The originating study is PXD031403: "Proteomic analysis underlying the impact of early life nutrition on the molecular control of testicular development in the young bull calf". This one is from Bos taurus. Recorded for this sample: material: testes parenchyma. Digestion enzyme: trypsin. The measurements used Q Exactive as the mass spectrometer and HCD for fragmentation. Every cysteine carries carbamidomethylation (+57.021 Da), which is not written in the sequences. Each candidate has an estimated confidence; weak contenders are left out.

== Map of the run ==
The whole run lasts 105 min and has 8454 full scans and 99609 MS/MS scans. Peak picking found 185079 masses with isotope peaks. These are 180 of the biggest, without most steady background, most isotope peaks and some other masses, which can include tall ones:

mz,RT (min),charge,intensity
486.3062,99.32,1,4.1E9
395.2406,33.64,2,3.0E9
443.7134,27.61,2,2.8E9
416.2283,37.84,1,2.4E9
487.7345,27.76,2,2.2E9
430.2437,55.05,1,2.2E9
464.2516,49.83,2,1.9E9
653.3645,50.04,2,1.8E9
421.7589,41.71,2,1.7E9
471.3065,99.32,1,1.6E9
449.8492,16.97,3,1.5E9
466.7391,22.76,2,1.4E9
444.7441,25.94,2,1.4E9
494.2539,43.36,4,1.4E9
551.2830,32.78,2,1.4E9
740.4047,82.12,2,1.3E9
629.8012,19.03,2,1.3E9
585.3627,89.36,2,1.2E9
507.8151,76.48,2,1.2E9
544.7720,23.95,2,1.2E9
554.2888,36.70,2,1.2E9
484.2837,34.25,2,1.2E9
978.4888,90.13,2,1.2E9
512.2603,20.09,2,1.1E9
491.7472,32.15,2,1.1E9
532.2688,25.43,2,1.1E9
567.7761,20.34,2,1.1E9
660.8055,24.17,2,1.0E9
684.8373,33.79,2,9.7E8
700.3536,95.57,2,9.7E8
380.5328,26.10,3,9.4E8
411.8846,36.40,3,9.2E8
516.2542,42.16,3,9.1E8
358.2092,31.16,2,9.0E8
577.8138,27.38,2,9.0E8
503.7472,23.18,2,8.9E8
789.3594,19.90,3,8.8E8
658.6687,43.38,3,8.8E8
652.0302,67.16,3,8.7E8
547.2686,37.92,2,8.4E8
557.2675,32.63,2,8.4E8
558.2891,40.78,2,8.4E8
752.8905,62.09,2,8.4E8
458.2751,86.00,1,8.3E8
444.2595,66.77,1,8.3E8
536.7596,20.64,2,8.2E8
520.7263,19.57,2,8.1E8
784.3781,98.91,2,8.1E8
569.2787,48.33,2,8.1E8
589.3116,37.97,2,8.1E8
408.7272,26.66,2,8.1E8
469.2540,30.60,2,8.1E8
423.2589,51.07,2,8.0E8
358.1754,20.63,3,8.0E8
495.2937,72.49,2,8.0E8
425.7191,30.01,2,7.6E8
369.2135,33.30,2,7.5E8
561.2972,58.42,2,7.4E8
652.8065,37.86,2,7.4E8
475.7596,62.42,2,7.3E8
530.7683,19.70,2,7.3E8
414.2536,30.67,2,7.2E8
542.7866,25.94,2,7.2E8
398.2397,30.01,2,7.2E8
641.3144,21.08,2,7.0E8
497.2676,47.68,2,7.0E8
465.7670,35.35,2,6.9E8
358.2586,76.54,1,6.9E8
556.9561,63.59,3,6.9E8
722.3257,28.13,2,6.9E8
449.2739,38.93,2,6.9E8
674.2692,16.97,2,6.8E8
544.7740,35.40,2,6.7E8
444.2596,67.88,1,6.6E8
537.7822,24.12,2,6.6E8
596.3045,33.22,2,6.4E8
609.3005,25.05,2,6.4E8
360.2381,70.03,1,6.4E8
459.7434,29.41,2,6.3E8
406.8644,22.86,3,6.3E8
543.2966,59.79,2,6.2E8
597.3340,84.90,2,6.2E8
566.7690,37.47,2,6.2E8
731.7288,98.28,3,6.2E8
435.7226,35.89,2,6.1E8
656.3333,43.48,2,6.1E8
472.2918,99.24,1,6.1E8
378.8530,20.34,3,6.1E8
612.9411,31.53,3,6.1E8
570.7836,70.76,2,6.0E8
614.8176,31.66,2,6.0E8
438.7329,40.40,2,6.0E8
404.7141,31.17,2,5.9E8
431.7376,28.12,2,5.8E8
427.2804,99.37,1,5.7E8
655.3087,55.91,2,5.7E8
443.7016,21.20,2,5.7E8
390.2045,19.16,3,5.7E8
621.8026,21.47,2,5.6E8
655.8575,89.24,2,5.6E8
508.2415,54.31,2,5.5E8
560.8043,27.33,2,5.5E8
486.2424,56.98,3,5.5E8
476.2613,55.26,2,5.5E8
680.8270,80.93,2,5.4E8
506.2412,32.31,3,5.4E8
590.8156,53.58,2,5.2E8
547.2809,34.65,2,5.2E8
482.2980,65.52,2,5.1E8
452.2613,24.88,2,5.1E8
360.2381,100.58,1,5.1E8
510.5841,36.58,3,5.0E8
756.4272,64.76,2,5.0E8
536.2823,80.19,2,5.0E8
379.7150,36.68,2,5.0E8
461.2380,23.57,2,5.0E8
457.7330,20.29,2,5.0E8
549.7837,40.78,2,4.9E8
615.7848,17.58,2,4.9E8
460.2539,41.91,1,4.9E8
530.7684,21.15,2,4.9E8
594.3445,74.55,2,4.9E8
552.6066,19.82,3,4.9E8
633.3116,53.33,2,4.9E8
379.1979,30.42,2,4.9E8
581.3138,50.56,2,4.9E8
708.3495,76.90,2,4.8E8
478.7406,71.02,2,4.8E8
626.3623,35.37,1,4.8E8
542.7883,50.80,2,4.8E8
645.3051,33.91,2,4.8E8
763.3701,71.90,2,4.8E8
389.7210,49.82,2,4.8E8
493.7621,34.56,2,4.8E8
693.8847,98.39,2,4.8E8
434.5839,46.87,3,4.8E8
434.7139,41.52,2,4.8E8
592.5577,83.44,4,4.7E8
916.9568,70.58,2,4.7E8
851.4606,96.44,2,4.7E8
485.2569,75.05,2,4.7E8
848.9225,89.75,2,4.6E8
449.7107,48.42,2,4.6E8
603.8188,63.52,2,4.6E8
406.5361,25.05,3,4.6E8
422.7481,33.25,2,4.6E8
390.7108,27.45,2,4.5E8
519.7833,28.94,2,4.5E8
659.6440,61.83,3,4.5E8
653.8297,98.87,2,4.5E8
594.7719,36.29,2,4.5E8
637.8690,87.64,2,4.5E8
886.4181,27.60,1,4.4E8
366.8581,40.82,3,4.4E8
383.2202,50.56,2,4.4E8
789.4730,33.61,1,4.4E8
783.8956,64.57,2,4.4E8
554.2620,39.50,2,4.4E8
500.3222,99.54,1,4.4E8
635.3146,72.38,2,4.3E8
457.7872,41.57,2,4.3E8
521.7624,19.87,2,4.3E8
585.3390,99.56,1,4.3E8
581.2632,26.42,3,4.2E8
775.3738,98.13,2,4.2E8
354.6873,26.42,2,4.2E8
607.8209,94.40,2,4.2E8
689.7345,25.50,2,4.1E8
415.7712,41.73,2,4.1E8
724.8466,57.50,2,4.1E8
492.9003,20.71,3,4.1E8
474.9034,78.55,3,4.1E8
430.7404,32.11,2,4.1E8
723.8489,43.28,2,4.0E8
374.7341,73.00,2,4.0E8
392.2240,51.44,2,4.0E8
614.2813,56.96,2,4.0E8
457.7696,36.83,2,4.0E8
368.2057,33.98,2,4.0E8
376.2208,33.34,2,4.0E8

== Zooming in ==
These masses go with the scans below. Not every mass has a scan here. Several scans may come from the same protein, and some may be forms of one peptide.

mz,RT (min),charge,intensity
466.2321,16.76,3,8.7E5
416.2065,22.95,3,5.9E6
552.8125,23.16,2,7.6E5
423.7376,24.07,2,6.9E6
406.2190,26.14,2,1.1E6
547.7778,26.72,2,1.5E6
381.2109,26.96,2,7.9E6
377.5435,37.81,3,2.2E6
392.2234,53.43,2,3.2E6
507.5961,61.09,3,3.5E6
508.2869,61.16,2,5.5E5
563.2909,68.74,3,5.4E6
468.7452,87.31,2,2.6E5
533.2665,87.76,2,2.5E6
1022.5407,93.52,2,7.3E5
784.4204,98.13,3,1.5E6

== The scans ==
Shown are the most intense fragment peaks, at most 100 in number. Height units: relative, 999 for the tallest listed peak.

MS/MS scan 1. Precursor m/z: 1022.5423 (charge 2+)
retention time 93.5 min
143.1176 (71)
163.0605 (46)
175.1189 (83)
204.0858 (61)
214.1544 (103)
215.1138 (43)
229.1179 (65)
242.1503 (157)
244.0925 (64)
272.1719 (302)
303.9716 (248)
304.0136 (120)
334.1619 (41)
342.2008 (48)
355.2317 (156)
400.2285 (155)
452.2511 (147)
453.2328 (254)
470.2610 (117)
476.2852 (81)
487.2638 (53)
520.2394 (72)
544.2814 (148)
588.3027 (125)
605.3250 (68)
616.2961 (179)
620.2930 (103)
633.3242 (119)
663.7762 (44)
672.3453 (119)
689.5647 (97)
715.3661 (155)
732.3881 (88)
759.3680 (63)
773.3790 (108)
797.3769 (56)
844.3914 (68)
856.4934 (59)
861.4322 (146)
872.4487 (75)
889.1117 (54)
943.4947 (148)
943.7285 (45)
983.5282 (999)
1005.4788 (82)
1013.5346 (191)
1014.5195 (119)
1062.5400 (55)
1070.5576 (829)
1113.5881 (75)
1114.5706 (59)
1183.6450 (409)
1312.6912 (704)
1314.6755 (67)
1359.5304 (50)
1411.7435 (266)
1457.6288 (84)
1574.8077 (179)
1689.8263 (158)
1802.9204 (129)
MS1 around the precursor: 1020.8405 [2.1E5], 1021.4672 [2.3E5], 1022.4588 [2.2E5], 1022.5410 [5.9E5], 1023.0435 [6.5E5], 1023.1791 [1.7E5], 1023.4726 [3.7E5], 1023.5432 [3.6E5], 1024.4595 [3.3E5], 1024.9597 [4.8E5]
Best match: QLLDYVELSPLTQGSPQR [very high]
From: TRIO and F-actin binding protein (TRIOBP, F6RV75)
Annotation: 175.1189: y1 +R, 400.2285: y3 +PQ, 487.2638: y4 +S, 544.2814: y5 +G, 672.3453: y6 +Q, 773.3790: y7 +T, 983.5282: y9 +PL, 1070.5576: y10 +S, 1183.6450: y11 +L, 1312.6912: y12 +E, 1411.7435: y13 +V, 1574.8077: y14 +Y, 1689.8263: y15 +D, 1802.9204: y16 +L, 242.1503: b2 +QL, 355.2317: b3 +L, 470.2610: b4 +D, 633.3242: b5 +Y, 732.3881: b6 +V, 861.4322: b7 +E, 452.2511: b4-H2O, 453.2328: b4-NH3, 616.2961: b5-NH3, 715.3661: b6-NH3, 214.1544: a2, 605.3250: a5, 1013.5346: p-H2O^2+, 229.1179: int LD, 342.2008: int LLD

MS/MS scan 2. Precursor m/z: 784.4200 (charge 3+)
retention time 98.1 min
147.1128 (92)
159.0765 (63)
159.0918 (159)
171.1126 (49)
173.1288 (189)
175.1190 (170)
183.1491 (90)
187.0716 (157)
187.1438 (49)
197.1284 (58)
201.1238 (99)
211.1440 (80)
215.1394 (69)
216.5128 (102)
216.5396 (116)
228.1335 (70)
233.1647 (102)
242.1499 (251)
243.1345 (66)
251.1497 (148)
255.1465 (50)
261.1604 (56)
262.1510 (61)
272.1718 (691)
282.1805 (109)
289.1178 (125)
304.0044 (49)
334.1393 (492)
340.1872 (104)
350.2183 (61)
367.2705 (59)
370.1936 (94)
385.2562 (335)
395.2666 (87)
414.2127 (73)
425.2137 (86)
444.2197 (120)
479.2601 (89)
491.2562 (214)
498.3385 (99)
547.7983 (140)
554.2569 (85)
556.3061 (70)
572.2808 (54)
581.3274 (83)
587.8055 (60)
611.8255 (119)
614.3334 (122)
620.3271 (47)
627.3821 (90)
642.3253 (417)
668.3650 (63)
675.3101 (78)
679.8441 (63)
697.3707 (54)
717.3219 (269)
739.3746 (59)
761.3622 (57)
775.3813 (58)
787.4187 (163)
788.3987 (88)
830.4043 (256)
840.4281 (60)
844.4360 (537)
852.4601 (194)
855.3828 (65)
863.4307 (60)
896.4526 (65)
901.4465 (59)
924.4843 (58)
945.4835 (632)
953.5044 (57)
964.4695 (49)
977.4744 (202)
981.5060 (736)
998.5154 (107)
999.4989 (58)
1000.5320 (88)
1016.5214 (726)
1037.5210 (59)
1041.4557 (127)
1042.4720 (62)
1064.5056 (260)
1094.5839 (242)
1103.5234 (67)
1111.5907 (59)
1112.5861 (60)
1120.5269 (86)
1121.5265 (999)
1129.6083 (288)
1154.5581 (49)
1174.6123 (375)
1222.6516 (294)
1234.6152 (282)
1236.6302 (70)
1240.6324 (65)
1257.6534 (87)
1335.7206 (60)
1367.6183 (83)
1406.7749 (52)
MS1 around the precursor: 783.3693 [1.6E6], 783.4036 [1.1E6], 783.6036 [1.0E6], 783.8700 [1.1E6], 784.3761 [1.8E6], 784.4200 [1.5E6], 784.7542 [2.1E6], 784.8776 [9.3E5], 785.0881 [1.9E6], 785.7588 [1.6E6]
Best match: LHVEYPLEIQIATGCELLPR [very high]
From: CD1D antigen, d polypeptide (CD1D, A1L565)
Annotation: 175.1190: y1 +R, 272.1718: y2 +P, 385.2562: y3 +L, 498.3385: y4 +L, 627.3821: y5 +E, 787.4187: y6 +C, 844.4360: y7 +G, 945.4835: y8 +T, 1016.5214: y9 +A, 1129.6083: y10 +I, 1257.6534: y11 +Q, 251.1497: b2 +LH, 350.2183: b3 +V, 479.2601: b4 +E, 642.3253: b5 +Y, 739.3746: b6 +P, 370.1936: b6^2+, 852.4601: b7 +L, 981.5060: b8 +E, 491.2562: b8^2+, 1094.5839: b9 +I, 547.7983: b9^2+, 1222.6516: b10 +Q, 611.8255: b10^2+, 1335.7206: b11 +I, 668.3650: b11^2+, 1406.7749: b12 +A, 255.1465: y2-NH3, 414.2127: y7-NH3^2+, 998.5154: y9-H2O, 999.4989: y9-NH3, 1111.5907: y10-H2O, 1112.5861: y10-NH3, 556.3061: y10-H2O^2+, 1240.6324: y11-NH3, 620.3271: y11-H2O^2+, 614.3334: a5, 953.5044: a8, 159.0765: int TG, 183.1491: int PL-CO, 211.1440: int PL, 215.1394: int LE-CO, 242.1499: int IQ, 243.1345: int LE, 340.1872: int PLE, 581.3274: int PLEIQ
Probably co-isolated: DAFLGSFLYEYSR (2+, m/z 784.38): 187.0716: b2, 262.1510: y2, 334.1393: b3, 425.2137: y3, 554.2569: y4, 717.3219: y5, 830.4043: y6, 977.4744: y7, 1064.5056: y8, 1121.5265: y9, 1234.6152: y10

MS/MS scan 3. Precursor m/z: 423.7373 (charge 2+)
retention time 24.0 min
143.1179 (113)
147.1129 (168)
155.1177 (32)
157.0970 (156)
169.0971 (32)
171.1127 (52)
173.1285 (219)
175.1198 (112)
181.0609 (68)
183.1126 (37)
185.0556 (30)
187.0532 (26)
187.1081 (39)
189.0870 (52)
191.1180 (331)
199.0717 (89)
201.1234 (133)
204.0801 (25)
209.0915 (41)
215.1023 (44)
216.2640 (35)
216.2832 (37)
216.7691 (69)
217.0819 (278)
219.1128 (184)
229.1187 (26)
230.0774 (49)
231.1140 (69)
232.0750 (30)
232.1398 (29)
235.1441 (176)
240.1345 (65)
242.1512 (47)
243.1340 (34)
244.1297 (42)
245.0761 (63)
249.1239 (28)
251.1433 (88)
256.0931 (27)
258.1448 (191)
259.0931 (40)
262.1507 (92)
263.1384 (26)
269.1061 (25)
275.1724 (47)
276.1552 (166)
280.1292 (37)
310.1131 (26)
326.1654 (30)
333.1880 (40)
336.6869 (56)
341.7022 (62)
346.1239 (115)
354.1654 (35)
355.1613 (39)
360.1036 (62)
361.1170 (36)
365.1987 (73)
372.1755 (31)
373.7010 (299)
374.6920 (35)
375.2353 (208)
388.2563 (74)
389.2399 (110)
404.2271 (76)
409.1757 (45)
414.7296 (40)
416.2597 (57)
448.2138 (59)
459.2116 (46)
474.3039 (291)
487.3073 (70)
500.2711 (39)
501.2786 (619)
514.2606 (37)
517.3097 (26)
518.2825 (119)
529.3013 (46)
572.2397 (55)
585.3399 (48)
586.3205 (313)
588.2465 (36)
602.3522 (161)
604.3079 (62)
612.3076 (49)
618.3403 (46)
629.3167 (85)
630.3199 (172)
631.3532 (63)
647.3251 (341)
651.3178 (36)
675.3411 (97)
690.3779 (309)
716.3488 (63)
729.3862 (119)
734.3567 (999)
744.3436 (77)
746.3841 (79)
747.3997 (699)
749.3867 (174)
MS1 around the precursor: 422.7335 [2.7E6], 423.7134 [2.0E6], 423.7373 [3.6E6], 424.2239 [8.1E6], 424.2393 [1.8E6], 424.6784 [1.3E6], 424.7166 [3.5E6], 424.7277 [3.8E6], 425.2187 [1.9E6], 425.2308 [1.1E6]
Best match: VGSEVISR [very high]
From: TRIO and F-actin binding protein (TRIOBP, F6RV75)
Annotation: 175.1198: y1 +R, 262.1507: y2 +S, 375.2353: y3 +I, 474.3039: y4 +V, 690.3779: y6 +SE, 747.3997: y7 +G, 157.0970: b2 +VG, 244.1297: b3 +S, 585.3399: y5-H2O, 586.3205: y5-NH3, 336.6869: y6-H2O^2+, 729.3862: y7-H2O, 365.1987: y7-H2O^2+, 355.1613: b4-H2O, 414.7296: p-H2O^2+

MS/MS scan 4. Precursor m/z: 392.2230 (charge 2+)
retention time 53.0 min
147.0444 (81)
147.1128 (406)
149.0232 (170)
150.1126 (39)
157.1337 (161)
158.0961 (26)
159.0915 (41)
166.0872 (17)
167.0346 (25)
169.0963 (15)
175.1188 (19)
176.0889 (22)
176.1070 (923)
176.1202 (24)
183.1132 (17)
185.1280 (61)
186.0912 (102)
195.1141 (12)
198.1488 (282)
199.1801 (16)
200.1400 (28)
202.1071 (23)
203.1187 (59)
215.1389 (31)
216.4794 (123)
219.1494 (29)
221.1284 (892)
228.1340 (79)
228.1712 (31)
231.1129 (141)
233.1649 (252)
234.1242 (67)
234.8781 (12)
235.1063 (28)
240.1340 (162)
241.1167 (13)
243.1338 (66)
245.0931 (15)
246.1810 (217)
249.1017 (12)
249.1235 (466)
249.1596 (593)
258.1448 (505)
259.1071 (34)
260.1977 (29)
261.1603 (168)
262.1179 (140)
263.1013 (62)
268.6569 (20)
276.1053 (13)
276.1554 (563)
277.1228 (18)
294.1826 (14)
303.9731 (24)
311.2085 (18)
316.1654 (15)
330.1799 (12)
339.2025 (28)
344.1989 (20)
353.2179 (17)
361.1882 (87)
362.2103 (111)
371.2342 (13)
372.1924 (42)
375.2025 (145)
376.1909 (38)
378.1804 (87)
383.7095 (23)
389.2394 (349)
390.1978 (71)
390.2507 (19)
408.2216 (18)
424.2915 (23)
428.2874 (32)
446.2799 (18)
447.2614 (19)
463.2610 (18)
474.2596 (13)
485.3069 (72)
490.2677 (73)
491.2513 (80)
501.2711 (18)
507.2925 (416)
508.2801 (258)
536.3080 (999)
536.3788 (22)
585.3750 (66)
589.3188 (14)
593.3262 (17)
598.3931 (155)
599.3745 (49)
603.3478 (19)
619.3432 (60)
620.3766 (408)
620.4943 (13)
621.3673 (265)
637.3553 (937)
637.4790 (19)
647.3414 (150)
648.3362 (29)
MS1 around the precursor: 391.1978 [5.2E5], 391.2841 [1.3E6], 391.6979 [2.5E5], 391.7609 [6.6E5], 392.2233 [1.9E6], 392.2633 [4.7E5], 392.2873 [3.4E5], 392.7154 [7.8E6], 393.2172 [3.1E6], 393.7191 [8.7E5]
Best match: unidentified

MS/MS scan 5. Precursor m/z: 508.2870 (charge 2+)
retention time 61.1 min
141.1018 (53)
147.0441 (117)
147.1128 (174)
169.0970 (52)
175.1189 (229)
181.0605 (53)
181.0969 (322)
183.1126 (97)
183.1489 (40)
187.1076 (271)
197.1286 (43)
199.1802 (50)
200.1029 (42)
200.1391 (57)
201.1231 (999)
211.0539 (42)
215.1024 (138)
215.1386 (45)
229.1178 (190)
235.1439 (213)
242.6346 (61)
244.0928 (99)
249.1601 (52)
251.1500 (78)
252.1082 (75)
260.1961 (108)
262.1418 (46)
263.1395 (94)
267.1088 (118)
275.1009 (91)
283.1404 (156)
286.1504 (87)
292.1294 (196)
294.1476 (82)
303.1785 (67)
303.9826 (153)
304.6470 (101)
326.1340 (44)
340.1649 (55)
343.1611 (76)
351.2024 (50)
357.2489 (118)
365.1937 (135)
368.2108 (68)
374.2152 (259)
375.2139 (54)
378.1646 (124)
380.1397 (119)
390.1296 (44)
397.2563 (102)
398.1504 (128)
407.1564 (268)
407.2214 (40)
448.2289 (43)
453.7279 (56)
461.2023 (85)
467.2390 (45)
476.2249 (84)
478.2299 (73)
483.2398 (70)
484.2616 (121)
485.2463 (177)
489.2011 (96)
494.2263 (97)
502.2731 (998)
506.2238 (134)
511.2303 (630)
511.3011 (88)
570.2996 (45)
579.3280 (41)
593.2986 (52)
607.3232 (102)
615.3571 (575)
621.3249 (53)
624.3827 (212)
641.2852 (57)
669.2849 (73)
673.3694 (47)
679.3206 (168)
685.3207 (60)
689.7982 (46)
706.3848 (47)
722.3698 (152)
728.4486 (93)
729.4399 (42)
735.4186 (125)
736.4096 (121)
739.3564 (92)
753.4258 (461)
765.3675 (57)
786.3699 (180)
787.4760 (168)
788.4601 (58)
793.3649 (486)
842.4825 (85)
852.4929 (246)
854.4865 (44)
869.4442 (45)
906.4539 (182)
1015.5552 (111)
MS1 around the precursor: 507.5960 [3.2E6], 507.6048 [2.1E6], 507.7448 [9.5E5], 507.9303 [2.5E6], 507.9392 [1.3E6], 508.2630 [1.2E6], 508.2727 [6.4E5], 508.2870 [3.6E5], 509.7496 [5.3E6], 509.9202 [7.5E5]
Best match: YVELNHIK [high]
From: TRIO and F-actin binding protein (TRIOBP, F6RV75)
Annotation: 147.1128: y1 +K, 260.1961: y2 +I, 397.2563: y3 +H, 511.3011: y4 +N, 624.3827: y5 +L, 753.4258: y6 +E, 852.4929: y7 +V, 263.1395: b2 +YV, 869.4442: b7, 735.4186: y6-H2O, 368.2108: y6-H2O^2+, 235.1439: a2, 1015.5552: p

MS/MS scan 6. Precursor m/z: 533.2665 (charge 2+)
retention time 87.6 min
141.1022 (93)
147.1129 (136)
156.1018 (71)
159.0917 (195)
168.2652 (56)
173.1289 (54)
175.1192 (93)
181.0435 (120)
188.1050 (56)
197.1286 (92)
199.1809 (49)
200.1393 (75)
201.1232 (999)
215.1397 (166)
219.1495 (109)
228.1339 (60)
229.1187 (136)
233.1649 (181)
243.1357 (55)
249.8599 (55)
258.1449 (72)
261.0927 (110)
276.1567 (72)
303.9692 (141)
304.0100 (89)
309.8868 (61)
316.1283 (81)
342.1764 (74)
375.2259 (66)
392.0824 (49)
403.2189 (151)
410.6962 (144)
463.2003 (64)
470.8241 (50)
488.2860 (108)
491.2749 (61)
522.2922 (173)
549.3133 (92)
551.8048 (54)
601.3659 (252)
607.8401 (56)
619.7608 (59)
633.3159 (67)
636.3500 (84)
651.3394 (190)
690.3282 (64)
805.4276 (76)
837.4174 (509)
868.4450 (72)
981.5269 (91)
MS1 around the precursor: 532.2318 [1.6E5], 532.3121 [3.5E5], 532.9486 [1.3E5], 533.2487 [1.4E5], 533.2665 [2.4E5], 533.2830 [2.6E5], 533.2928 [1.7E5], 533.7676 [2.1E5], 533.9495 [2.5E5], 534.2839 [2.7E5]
Best match: DIWEFVEK [very high]
From: CD1D antigen, d polypeptide (CD1D, A1L565)
Annotation: 147.1129: y1 +K, 276.1567: y2 +E, 375.2259: y3 +V, 522.2922: y4 +F, 651.3394: y5 +E, 837.4174: y6 +W, 229.1187: b2 +DI, 258.1449: y2-H2O, 410.6962: y6-NH3^2+, 201.1232: a2, 316.1283: int WE, 463.2003: int WEF, 159.0917: immonium W

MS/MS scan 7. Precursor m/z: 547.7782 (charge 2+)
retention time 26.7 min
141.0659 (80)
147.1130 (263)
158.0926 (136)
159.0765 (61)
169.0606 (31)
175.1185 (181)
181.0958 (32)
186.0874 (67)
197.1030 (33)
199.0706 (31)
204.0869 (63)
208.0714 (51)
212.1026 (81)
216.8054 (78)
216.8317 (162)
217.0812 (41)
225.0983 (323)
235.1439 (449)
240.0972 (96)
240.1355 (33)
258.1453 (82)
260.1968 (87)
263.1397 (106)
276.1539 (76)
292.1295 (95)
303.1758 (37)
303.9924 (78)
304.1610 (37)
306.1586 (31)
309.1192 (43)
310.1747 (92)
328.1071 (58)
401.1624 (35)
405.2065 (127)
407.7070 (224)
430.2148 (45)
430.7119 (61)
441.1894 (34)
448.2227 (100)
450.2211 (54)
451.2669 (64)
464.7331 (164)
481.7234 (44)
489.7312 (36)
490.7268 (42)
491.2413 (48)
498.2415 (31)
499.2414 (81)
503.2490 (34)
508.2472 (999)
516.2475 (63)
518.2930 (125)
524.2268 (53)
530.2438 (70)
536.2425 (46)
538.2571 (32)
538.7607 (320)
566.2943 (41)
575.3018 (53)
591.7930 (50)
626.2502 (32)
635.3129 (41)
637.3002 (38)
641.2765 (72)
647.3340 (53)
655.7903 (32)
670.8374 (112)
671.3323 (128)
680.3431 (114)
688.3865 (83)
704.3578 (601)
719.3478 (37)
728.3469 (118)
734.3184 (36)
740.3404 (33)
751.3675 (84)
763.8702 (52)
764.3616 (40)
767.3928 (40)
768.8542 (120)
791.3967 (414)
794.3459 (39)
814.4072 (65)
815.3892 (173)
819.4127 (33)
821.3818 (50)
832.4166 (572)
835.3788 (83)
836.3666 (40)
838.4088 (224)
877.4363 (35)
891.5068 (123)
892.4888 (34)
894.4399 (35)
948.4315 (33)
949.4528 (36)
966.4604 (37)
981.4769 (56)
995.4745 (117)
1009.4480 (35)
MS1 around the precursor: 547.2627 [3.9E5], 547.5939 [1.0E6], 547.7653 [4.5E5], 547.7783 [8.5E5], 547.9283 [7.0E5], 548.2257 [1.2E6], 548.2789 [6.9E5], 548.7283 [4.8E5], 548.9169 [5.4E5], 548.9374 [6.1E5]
Best match: VYQGEITER [very high]
From: Inter-alpha-trypsin inhibitor heavy chain H5 (ITIH5, A2VE29)
Annotation: 175.1185: y1 +R, 304.1610: y2 +E, 405.2065: y3 +T, 518.2930: y4 +I, 647.3340: y5 +E, 704.3578: y6 +G, 832.4166: y7 +Q, 995.4745: y8 +Y, 498.2415: y8^2+, 263.1397: b2 +VY, 448.2227: b4 +QG, 791.3967: b7 +EIT, 158.0926: y1-NH3, 814.4072: y7-H2O, 815.3892: y7-NH3, 407.7070: y7-H2O^2+, 489.7312: y8-NH3^2+, 430.2148: b4-H2O, 235.1439: a2

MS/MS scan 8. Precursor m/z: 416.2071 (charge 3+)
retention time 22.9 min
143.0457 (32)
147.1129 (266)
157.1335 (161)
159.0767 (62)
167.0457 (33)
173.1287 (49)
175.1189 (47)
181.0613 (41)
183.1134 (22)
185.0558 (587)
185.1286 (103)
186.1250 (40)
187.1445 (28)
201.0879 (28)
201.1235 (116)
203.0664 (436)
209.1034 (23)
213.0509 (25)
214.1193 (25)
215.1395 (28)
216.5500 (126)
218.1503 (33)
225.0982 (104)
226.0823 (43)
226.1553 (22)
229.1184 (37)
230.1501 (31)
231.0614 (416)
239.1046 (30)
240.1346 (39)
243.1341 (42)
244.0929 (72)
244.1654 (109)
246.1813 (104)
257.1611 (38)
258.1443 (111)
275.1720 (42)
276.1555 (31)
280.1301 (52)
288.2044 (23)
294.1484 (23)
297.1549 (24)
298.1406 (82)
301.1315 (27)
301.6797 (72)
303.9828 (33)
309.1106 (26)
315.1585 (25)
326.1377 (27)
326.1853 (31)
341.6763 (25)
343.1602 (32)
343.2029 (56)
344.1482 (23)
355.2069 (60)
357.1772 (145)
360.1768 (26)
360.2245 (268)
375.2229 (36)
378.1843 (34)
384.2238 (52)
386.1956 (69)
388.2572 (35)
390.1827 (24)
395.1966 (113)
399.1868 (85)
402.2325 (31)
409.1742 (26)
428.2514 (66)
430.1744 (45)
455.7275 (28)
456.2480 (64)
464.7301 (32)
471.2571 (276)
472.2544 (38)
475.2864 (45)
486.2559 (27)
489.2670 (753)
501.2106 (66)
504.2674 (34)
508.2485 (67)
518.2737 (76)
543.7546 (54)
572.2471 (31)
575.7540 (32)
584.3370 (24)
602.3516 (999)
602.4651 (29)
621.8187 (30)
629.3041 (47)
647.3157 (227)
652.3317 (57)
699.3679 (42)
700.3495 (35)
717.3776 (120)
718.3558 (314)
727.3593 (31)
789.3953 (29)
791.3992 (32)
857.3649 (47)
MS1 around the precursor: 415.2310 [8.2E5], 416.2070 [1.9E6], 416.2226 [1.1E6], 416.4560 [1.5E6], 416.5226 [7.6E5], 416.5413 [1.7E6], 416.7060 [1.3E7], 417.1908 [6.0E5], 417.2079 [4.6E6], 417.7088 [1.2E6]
Best match: ENTLHSYGTPK [low]; or ENTLHYSGTPK [very low]
The order of two neighbouring residues is in doubt.
From: TRIO and F-actin binding protein (TRIOBP, F6RV75), if the peptide is right
Annotation under the best match: 147.1129: y1 +K, 244.1654: y2 +P, 402.2325: y4 +GT, 652.3317: y6 +SY, 789.3953: y7 +H, 395.1966: y7^2+, 244.0929: b2 +EN, 298.1406: b5^2+ +TLH, 226.1553: y2-H2O, 384.2238: y4-H2O, 386.1956: y7-H2O^2+, 226.0823: b2-H2O
Probably co-isolated: DDLENVK (2+, m/z 416.71): 231.0614: b2, 246.1813: y2, 344.1482: b3, 360.2245: y3, 489.2670: y4, 602.3516: y5, 717.3776: y6

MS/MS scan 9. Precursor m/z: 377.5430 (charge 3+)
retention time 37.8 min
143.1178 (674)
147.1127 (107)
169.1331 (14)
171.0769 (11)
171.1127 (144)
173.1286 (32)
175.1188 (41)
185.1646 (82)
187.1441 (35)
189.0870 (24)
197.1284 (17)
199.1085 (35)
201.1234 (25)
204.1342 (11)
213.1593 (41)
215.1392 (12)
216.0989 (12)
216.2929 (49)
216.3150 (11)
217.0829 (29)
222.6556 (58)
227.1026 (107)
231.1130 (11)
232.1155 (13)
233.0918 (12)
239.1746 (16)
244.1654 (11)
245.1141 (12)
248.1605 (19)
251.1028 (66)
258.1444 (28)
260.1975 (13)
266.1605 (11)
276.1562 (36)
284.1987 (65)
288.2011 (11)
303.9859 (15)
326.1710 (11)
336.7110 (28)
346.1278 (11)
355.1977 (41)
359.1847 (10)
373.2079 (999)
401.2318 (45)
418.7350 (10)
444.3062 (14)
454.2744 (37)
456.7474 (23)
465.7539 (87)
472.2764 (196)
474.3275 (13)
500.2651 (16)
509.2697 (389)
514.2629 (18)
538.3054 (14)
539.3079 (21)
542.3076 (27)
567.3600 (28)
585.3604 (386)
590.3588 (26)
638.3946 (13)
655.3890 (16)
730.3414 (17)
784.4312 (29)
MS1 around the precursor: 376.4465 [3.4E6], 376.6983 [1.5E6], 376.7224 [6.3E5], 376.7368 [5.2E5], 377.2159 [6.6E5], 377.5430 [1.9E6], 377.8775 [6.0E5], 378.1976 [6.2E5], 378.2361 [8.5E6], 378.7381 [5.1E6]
Best match: LSEEIDRLR [very high]
From: TRIO and F-actin binding protein (TRIOBP, F6RV75)
Annotation: 175.1188: y1 +R, 288.2011: y2 +L, 444.3062: y3 +R, 222.6556: y3^2+, 336.7110: y5^2+ +ID, 401.2318: y6^2+ +E, 465.7539: y7^2+ +E, 509.2697: y8^2+ +S, 201.1234: b2 +LS, 542.3076: y4-NH3, 655.3890: y5-NH3, 784.4312: y6-NH3, 456.7474: y7-H2O^2+, 500.2651: y8-H2O^2+, 173.1286: a2

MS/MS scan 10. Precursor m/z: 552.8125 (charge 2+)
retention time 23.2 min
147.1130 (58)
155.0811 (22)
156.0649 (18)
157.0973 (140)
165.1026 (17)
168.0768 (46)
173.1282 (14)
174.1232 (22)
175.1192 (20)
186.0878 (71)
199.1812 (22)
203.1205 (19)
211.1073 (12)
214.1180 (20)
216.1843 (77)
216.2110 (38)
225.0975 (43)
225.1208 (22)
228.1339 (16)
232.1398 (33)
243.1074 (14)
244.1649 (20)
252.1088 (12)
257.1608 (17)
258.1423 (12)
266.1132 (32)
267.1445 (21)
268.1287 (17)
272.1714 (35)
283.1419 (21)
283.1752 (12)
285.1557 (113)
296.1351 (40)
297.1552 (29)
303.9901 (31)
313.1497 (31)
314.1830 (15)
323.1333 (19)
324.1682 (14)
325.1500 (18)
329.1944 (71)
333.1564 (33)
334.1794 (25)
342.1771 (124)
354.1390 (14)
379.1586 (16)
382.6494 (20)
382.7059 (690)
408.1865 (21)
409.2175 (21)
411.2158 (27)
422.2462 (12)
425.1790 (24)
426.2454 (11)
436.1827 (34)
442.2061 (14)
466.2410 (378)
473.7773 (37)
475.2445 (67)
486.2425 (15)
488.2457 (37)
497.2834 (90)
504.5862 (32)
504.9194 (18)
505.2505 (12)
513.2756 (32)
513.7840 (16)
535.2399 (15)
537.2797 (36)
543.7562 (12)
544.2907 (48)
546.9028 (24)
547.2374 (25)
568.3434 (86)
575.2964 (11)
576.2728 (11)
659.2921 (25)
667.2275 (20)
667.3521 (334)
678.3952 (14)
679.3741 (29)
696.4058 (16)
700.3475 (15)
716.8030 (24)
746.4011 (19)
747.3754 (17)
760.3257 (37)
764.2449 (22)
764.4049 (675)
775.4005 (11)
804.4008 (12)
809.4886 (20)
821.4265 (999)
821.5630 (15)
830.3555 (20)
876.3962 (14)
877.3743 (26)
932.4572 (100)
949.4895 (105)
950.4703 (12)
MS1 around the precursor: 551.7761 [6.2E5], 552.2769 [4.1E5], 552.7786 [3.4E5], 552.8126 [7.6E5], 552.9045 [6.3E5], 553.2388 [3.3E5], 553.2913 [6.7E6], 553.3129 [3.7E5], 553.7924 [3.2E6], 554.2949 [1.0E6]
Best match: GTHLQPGPAVK [high]
From: Inter-alpha-trypsin inhibitor heavy chain H5 (ITIH5, A2VE29)
Annotation: 147.1130: y1 +K, 568.3434: y6, 696.4058: y7 +Q, 809.4886: y8 +L, 473.7773: y9^2+ +H, 296.1351: b3 +GTH, 409.2175: b4 +L, 537.2797: b5 +Q, 679.3741: y7-NH3

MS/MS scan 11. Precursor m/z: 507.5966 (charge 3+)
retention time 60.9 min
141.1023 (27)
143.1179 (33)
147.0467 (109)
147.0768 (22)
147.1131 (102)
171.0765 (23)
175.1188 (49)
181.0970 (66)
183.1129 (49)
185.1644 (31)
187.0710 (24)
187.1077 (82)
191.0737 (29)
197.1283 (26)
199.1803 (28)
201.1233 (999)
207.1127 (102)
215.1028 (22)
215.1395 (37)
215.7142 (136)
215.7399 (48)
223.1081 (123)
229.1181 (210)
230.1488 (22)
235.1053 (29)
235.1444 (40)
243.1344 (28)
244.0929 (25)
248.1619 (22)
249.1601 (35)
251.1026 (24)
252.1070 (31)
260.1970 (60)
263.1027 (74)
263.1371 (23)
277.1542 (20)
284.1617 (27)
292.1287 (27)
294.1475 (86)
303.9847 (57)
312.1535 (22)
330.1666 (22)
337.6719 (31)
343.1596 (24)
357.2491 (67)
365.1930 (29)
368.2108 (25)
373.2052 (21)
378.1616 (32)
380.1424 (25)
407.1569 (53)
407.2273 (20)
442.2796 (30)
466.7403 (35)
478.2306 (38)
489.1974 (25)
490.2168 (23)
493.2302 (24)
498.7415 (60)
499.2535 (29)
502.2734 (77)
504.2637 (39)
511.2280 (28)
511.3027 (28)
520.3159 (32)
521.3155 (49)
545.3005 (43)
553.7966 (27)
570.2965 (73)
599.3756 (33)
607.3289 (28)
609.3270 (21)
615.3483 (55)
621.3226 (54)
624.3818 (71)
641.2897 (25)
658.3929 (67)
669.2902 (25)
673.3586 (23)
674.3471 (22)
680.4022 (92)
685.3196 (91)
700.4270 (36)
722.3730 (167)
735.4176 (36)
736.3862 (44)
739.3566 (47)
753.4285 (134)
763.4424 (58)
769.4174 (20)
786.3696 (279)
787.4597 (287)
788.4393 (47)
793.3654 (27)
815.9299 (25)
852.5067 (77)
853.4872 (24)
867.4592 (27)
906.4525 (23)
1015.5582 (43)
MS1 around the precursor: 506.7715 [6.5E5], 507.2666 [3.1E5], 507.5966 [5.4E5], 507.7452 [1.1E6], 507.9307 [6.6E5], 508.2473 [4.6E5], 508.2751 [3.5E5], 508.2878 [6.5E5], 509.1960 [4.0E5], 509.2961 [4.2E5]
Against scan 5, the neutral mass is about 505.21 Da heavier. Shared peaks include that scan's y1, y2, y4, y5 and y6.
Best match: YQDVYVELNHIK [high]
From: TRIO and F-actin binding protein (TRIOBP, F6RV75)
Annotation: 147.1131: y1 +K, 260.1970: y2 +I, 511.3027: y4 +NH, 624.3818: y5 +L, 753.4285: y6 +E, 1015.5582: y8 +YV, 292.1287: b2 +YQ, 407.1569: b3 +D, 669.2902: b5 +VY, 735.4176: y6-H2O, 368.2108: y6-H2O^2+, 489.1974: b4-NH3, 641.2897: a5
Probably co-isolated: DISTLEPLK (2+, m/z 508.29): 229.1181: b2, 357.2491: y3, 599.3756: y5, 700.4270: y6, 787.4597: y7

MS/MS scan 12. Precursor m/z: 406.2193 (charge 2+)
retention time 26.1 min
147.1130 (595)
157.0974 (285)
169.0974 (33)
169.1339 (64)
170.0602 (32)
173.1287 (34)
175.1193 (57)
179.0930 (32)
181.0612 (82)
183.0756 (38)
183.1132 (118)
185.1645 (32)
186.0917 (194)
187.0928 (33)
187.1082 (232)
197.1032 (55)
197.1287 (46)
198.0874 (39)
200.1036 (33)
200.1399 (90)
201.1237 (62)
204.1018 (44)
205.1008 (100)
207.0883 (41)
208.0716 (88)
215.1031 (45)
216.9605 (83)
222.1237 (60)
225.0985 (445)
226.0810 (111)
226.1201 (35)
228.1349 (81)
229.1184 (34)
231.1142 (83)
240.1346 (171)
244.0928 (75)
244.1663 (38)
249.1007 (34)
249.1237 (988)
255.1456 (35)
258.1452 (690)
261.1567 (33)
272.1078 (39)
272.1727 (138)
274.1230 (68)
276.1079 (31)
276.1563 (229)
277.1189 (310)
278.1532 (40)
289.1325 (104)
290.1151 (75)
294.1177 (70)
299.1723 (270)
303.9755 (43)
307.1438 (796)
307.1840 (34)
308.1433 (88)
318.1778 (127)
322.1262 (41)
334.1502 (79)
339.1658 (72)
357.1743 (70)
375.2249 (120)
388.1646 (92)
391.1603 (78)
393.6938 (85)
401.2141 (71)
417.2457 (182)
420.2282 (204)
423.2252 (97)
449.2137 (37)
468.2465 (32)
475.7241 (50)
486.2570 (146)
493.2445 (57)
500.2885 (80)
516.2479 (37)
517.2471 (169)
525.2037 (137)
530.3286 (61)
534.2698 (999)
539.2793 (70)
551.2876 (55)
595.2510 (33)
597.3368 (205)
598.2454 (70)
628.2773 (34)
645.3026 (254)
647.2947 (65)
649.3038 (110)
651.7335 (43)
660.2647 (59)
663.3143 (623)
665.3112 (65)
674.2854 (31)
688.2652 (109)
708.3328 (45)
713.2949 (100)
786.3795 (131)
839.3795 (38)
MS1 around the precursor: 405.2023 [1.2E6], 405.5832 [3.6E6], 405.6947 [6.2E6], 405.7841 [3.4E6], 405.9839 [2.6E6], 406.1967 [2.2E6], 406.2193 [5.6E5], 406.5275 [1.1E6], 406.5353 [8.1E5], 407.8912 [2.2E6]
Best match: DVPVEPR [high]
From: Inter-alpha-trypsin inhibitor heavy chain H5 (ITIH5, A2VE29)
Annotation: 175.1193: y1 +R, 272.1727: y2 +P, 401.2141: y3 +E, 500.2885: y4 +V, 597.3368: y5 +P, 299.1723: y5^2+, 215.1031: b2 +DV, 255.1456: y2-NH3, 187.1082: a2

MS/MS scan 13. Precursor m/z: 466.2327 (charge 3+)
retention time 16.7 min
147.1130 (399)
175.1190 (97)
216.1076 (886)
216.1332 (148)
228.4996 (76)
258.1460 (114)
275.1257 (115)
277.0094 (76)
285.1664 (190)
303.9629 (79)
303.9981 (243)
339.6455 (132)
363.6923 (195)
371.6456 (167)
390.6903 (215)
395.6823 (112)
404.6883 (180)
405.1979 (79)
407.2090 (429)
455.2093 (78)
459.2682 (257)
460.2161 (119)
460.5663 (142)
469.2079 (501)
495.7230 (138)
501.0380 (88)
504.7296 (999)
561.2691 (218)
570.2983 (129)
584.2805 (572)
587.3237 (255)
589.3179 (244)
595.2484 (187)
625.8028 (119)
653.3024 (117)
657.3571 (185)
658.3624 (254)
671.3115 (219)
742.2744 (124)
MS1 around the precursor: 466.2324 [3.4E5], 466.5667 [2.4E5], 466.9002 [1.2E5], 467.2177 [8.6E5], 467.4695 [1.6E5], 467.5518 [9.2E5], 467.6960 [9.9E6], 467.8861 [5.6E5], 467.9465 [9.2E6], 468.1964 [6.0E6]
Best match: RGAPSDSHEALEK [very high]
From: TRIO and F-actin binding protein (TRIOBP, F6RV75)
Annotation: 147.1130: y1 +K, 589.3179: y5, 363.6923: y6^2+ +H, 407.2090: y7^2+ +S, 285.1664: b3 +RGA, 584.2805: b6 +PSD, 671.3115: b7 +S, 404.6883: b8^2+ +H, 469.2079: b9^2+ +E, 504.7296: b10^2+ +A, 561.2691: b11^2+ +L, 258.1460: y2-H2O, 653.3024: b7-H2O, 395.6823: b8-H2O^2+, 495.7230: b10-H2O^2+
Probably co-isolated: HQEAEM[Oxidation]AQNAVR (3+, m/z 467.22): 175.1190: y1, 459.2682: y4, 587.3237: y5, 595.2484: b5, 658.3624: y6

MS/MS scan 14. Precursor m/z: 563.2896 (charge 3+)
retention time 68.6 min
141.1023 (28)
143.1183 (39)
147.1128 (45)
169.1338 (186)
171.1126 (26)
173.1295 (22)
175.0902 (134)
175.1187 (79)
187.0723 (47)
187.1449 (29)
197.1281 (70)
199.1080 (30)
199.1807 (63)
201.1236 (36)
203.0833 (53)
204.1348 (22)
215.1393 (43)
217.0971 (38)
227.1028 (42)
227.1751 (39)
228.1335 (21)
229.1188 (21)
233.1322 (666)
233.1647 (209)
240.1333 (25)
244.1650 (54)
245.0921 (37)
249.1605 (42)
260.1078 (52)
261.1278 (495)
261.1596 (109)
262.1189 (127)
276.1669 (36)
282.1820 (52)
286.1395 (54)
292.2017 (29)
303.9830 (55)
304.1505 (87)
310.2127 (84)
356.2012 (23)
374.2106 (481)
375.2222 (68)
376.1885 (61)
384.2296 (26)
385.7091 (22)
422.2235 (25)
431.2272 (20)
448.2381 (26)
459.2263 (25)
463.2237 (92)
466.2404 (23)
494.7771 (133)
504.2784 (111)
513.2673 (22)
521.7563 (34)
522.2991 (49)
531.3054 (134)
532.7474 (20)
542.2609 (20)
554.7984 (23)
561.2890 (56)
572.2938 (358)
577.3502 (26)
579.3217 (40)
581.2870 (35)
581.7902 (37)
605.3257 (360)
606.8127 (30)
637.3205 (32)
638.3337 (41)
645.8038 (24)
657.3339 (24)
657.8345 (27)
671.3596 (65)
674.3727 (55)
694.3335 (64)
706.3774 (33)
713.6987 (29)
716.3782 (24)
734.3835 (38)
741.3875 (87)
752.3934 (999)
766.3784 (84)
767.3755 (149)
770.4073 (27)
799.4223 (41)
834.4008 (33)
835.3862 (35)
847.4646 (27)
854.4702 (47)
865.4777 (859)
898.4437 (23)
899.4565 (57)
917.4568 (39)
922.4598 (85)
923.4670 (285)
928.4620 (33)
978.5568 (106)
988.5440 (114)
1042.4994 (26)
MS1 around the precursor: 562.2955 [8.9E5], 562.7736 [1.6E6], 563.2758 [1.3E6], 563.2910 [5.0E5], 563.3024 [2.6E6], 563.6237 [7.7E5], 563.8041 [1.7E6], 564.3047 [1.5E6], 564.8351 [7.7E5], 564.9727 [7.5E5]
Best match: FNLTGLNEQVPHYR [high]
From: Casein kinase II subunit beta (CSNK2B, P67868)
Annotation: 175.1187: y1 +R, 572.2938: y4 +PHY, 671.3596: y5 +V, 799.4223: y6 +Q, 928.4620: y7 +E, 1042.4994: y8 +N, 521.7563: y8^2+, 606.8127: y10^2+ +GL, 657.3339: y11^2+ +T, 262.1189: b2 +FN, 245.0921: b2-NH3, 459.2263: b4-NH3, 657.8345: y11^2+ isotope
Probably co-isolated: M[Oxidation]LLFTEVTR (2+, m/z 563.30): 261.1278: b2, 276.1669: y2, 374.2106: b3, 504.2784: y4, 605.3257: y5, 752.3934: y6, 865.4777: y7, 978.5568: y8

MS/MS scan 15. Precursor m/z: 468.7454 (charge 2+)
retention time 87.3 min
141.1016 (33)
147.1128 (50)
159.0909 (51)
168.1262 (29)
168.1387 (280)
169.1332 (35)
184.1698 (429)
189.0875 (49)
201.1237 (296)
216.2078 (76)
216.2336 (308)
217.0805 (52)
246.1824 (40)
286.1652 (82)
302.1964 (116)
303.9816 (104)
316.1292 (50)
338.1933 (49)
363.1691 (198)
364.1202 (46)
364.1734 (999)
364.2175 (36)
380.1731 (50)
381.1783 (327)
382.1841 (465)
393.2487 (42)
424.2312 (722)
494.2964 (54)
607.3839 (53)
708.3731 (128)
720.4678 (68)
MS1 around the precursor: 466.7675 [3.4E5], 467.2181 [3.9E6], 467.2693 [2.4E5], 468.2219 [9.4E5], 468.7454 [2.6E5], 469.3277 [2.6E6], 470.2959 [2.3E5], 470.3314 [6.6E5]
Best match: DIWEFVK [high]
From: a variant or close relative of CD1D antigen, d polypeptide (CD1D, A1L565)
Annotation: 147.1128: y1 +K, 246.1824: y2 +V, 393.2487: y3 +F, 708.3731: y5 +WE, 201.1237: a2, 159.0909: immonium W

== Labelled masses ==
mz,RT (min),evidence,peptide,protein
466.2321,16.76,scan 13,RGAPSDSHEALEK,TRIOBP
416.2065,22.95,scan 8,ENTLHSYGTPK (uncertain),"TRIOBP, if the peptide is right"
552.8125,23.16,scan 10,GTHLQPGPAVK,ITIH5
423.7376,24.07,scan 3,VGSEVISR,TRIOBP
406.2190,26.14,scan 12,DVPVEPR,ITIH5
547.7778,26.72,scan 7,VYQGEITER,ITIH5
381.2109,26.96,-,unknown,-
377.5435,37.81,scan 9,LSEEIDRLR,TRIOBP
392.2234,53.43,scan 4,unknown,-
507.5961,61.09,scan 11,YQDVYVELNHIK,TRIOBP
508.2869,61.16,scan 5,YVELNHIK,TRIOBP
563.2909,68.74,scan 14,FNLTGLNEQVPHYR,CSNK2B
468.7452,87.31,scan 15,DIWEFVK,a variant or close relative of CD1D
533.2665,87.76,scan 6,DIWEFVEK,CD1D
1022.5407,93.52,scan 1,QLLDYVELSPLTQGSPQR,TRIOBP
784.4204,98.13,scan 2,LHVEYPLEIQIATGCELLPR,CD1D

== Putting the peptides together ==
- Scans 1, 3, 5, 9, 11 and 13: 6 peptides of TRIO and F-actin binding protein (TRIOBP, F6RV75). These scans cover residues 207-214, 225-242, 342-354, 535-543 and 605-616 of its 649 residues. Scan 8 may belong here too.
- Scans 2, 6 and 15: 3 peptides of CD1D antigen, d polypeptide (CD1D, A1L565) or of its close relatives.
- Scans 7, 10 and 12: 3 peptides of Inter-alpha-trypsin inhibitor heavy chain H5 (ITIH5, A2VE29). These scans cover residues 106-114, 544-550 and 656-666 of its 940 residues.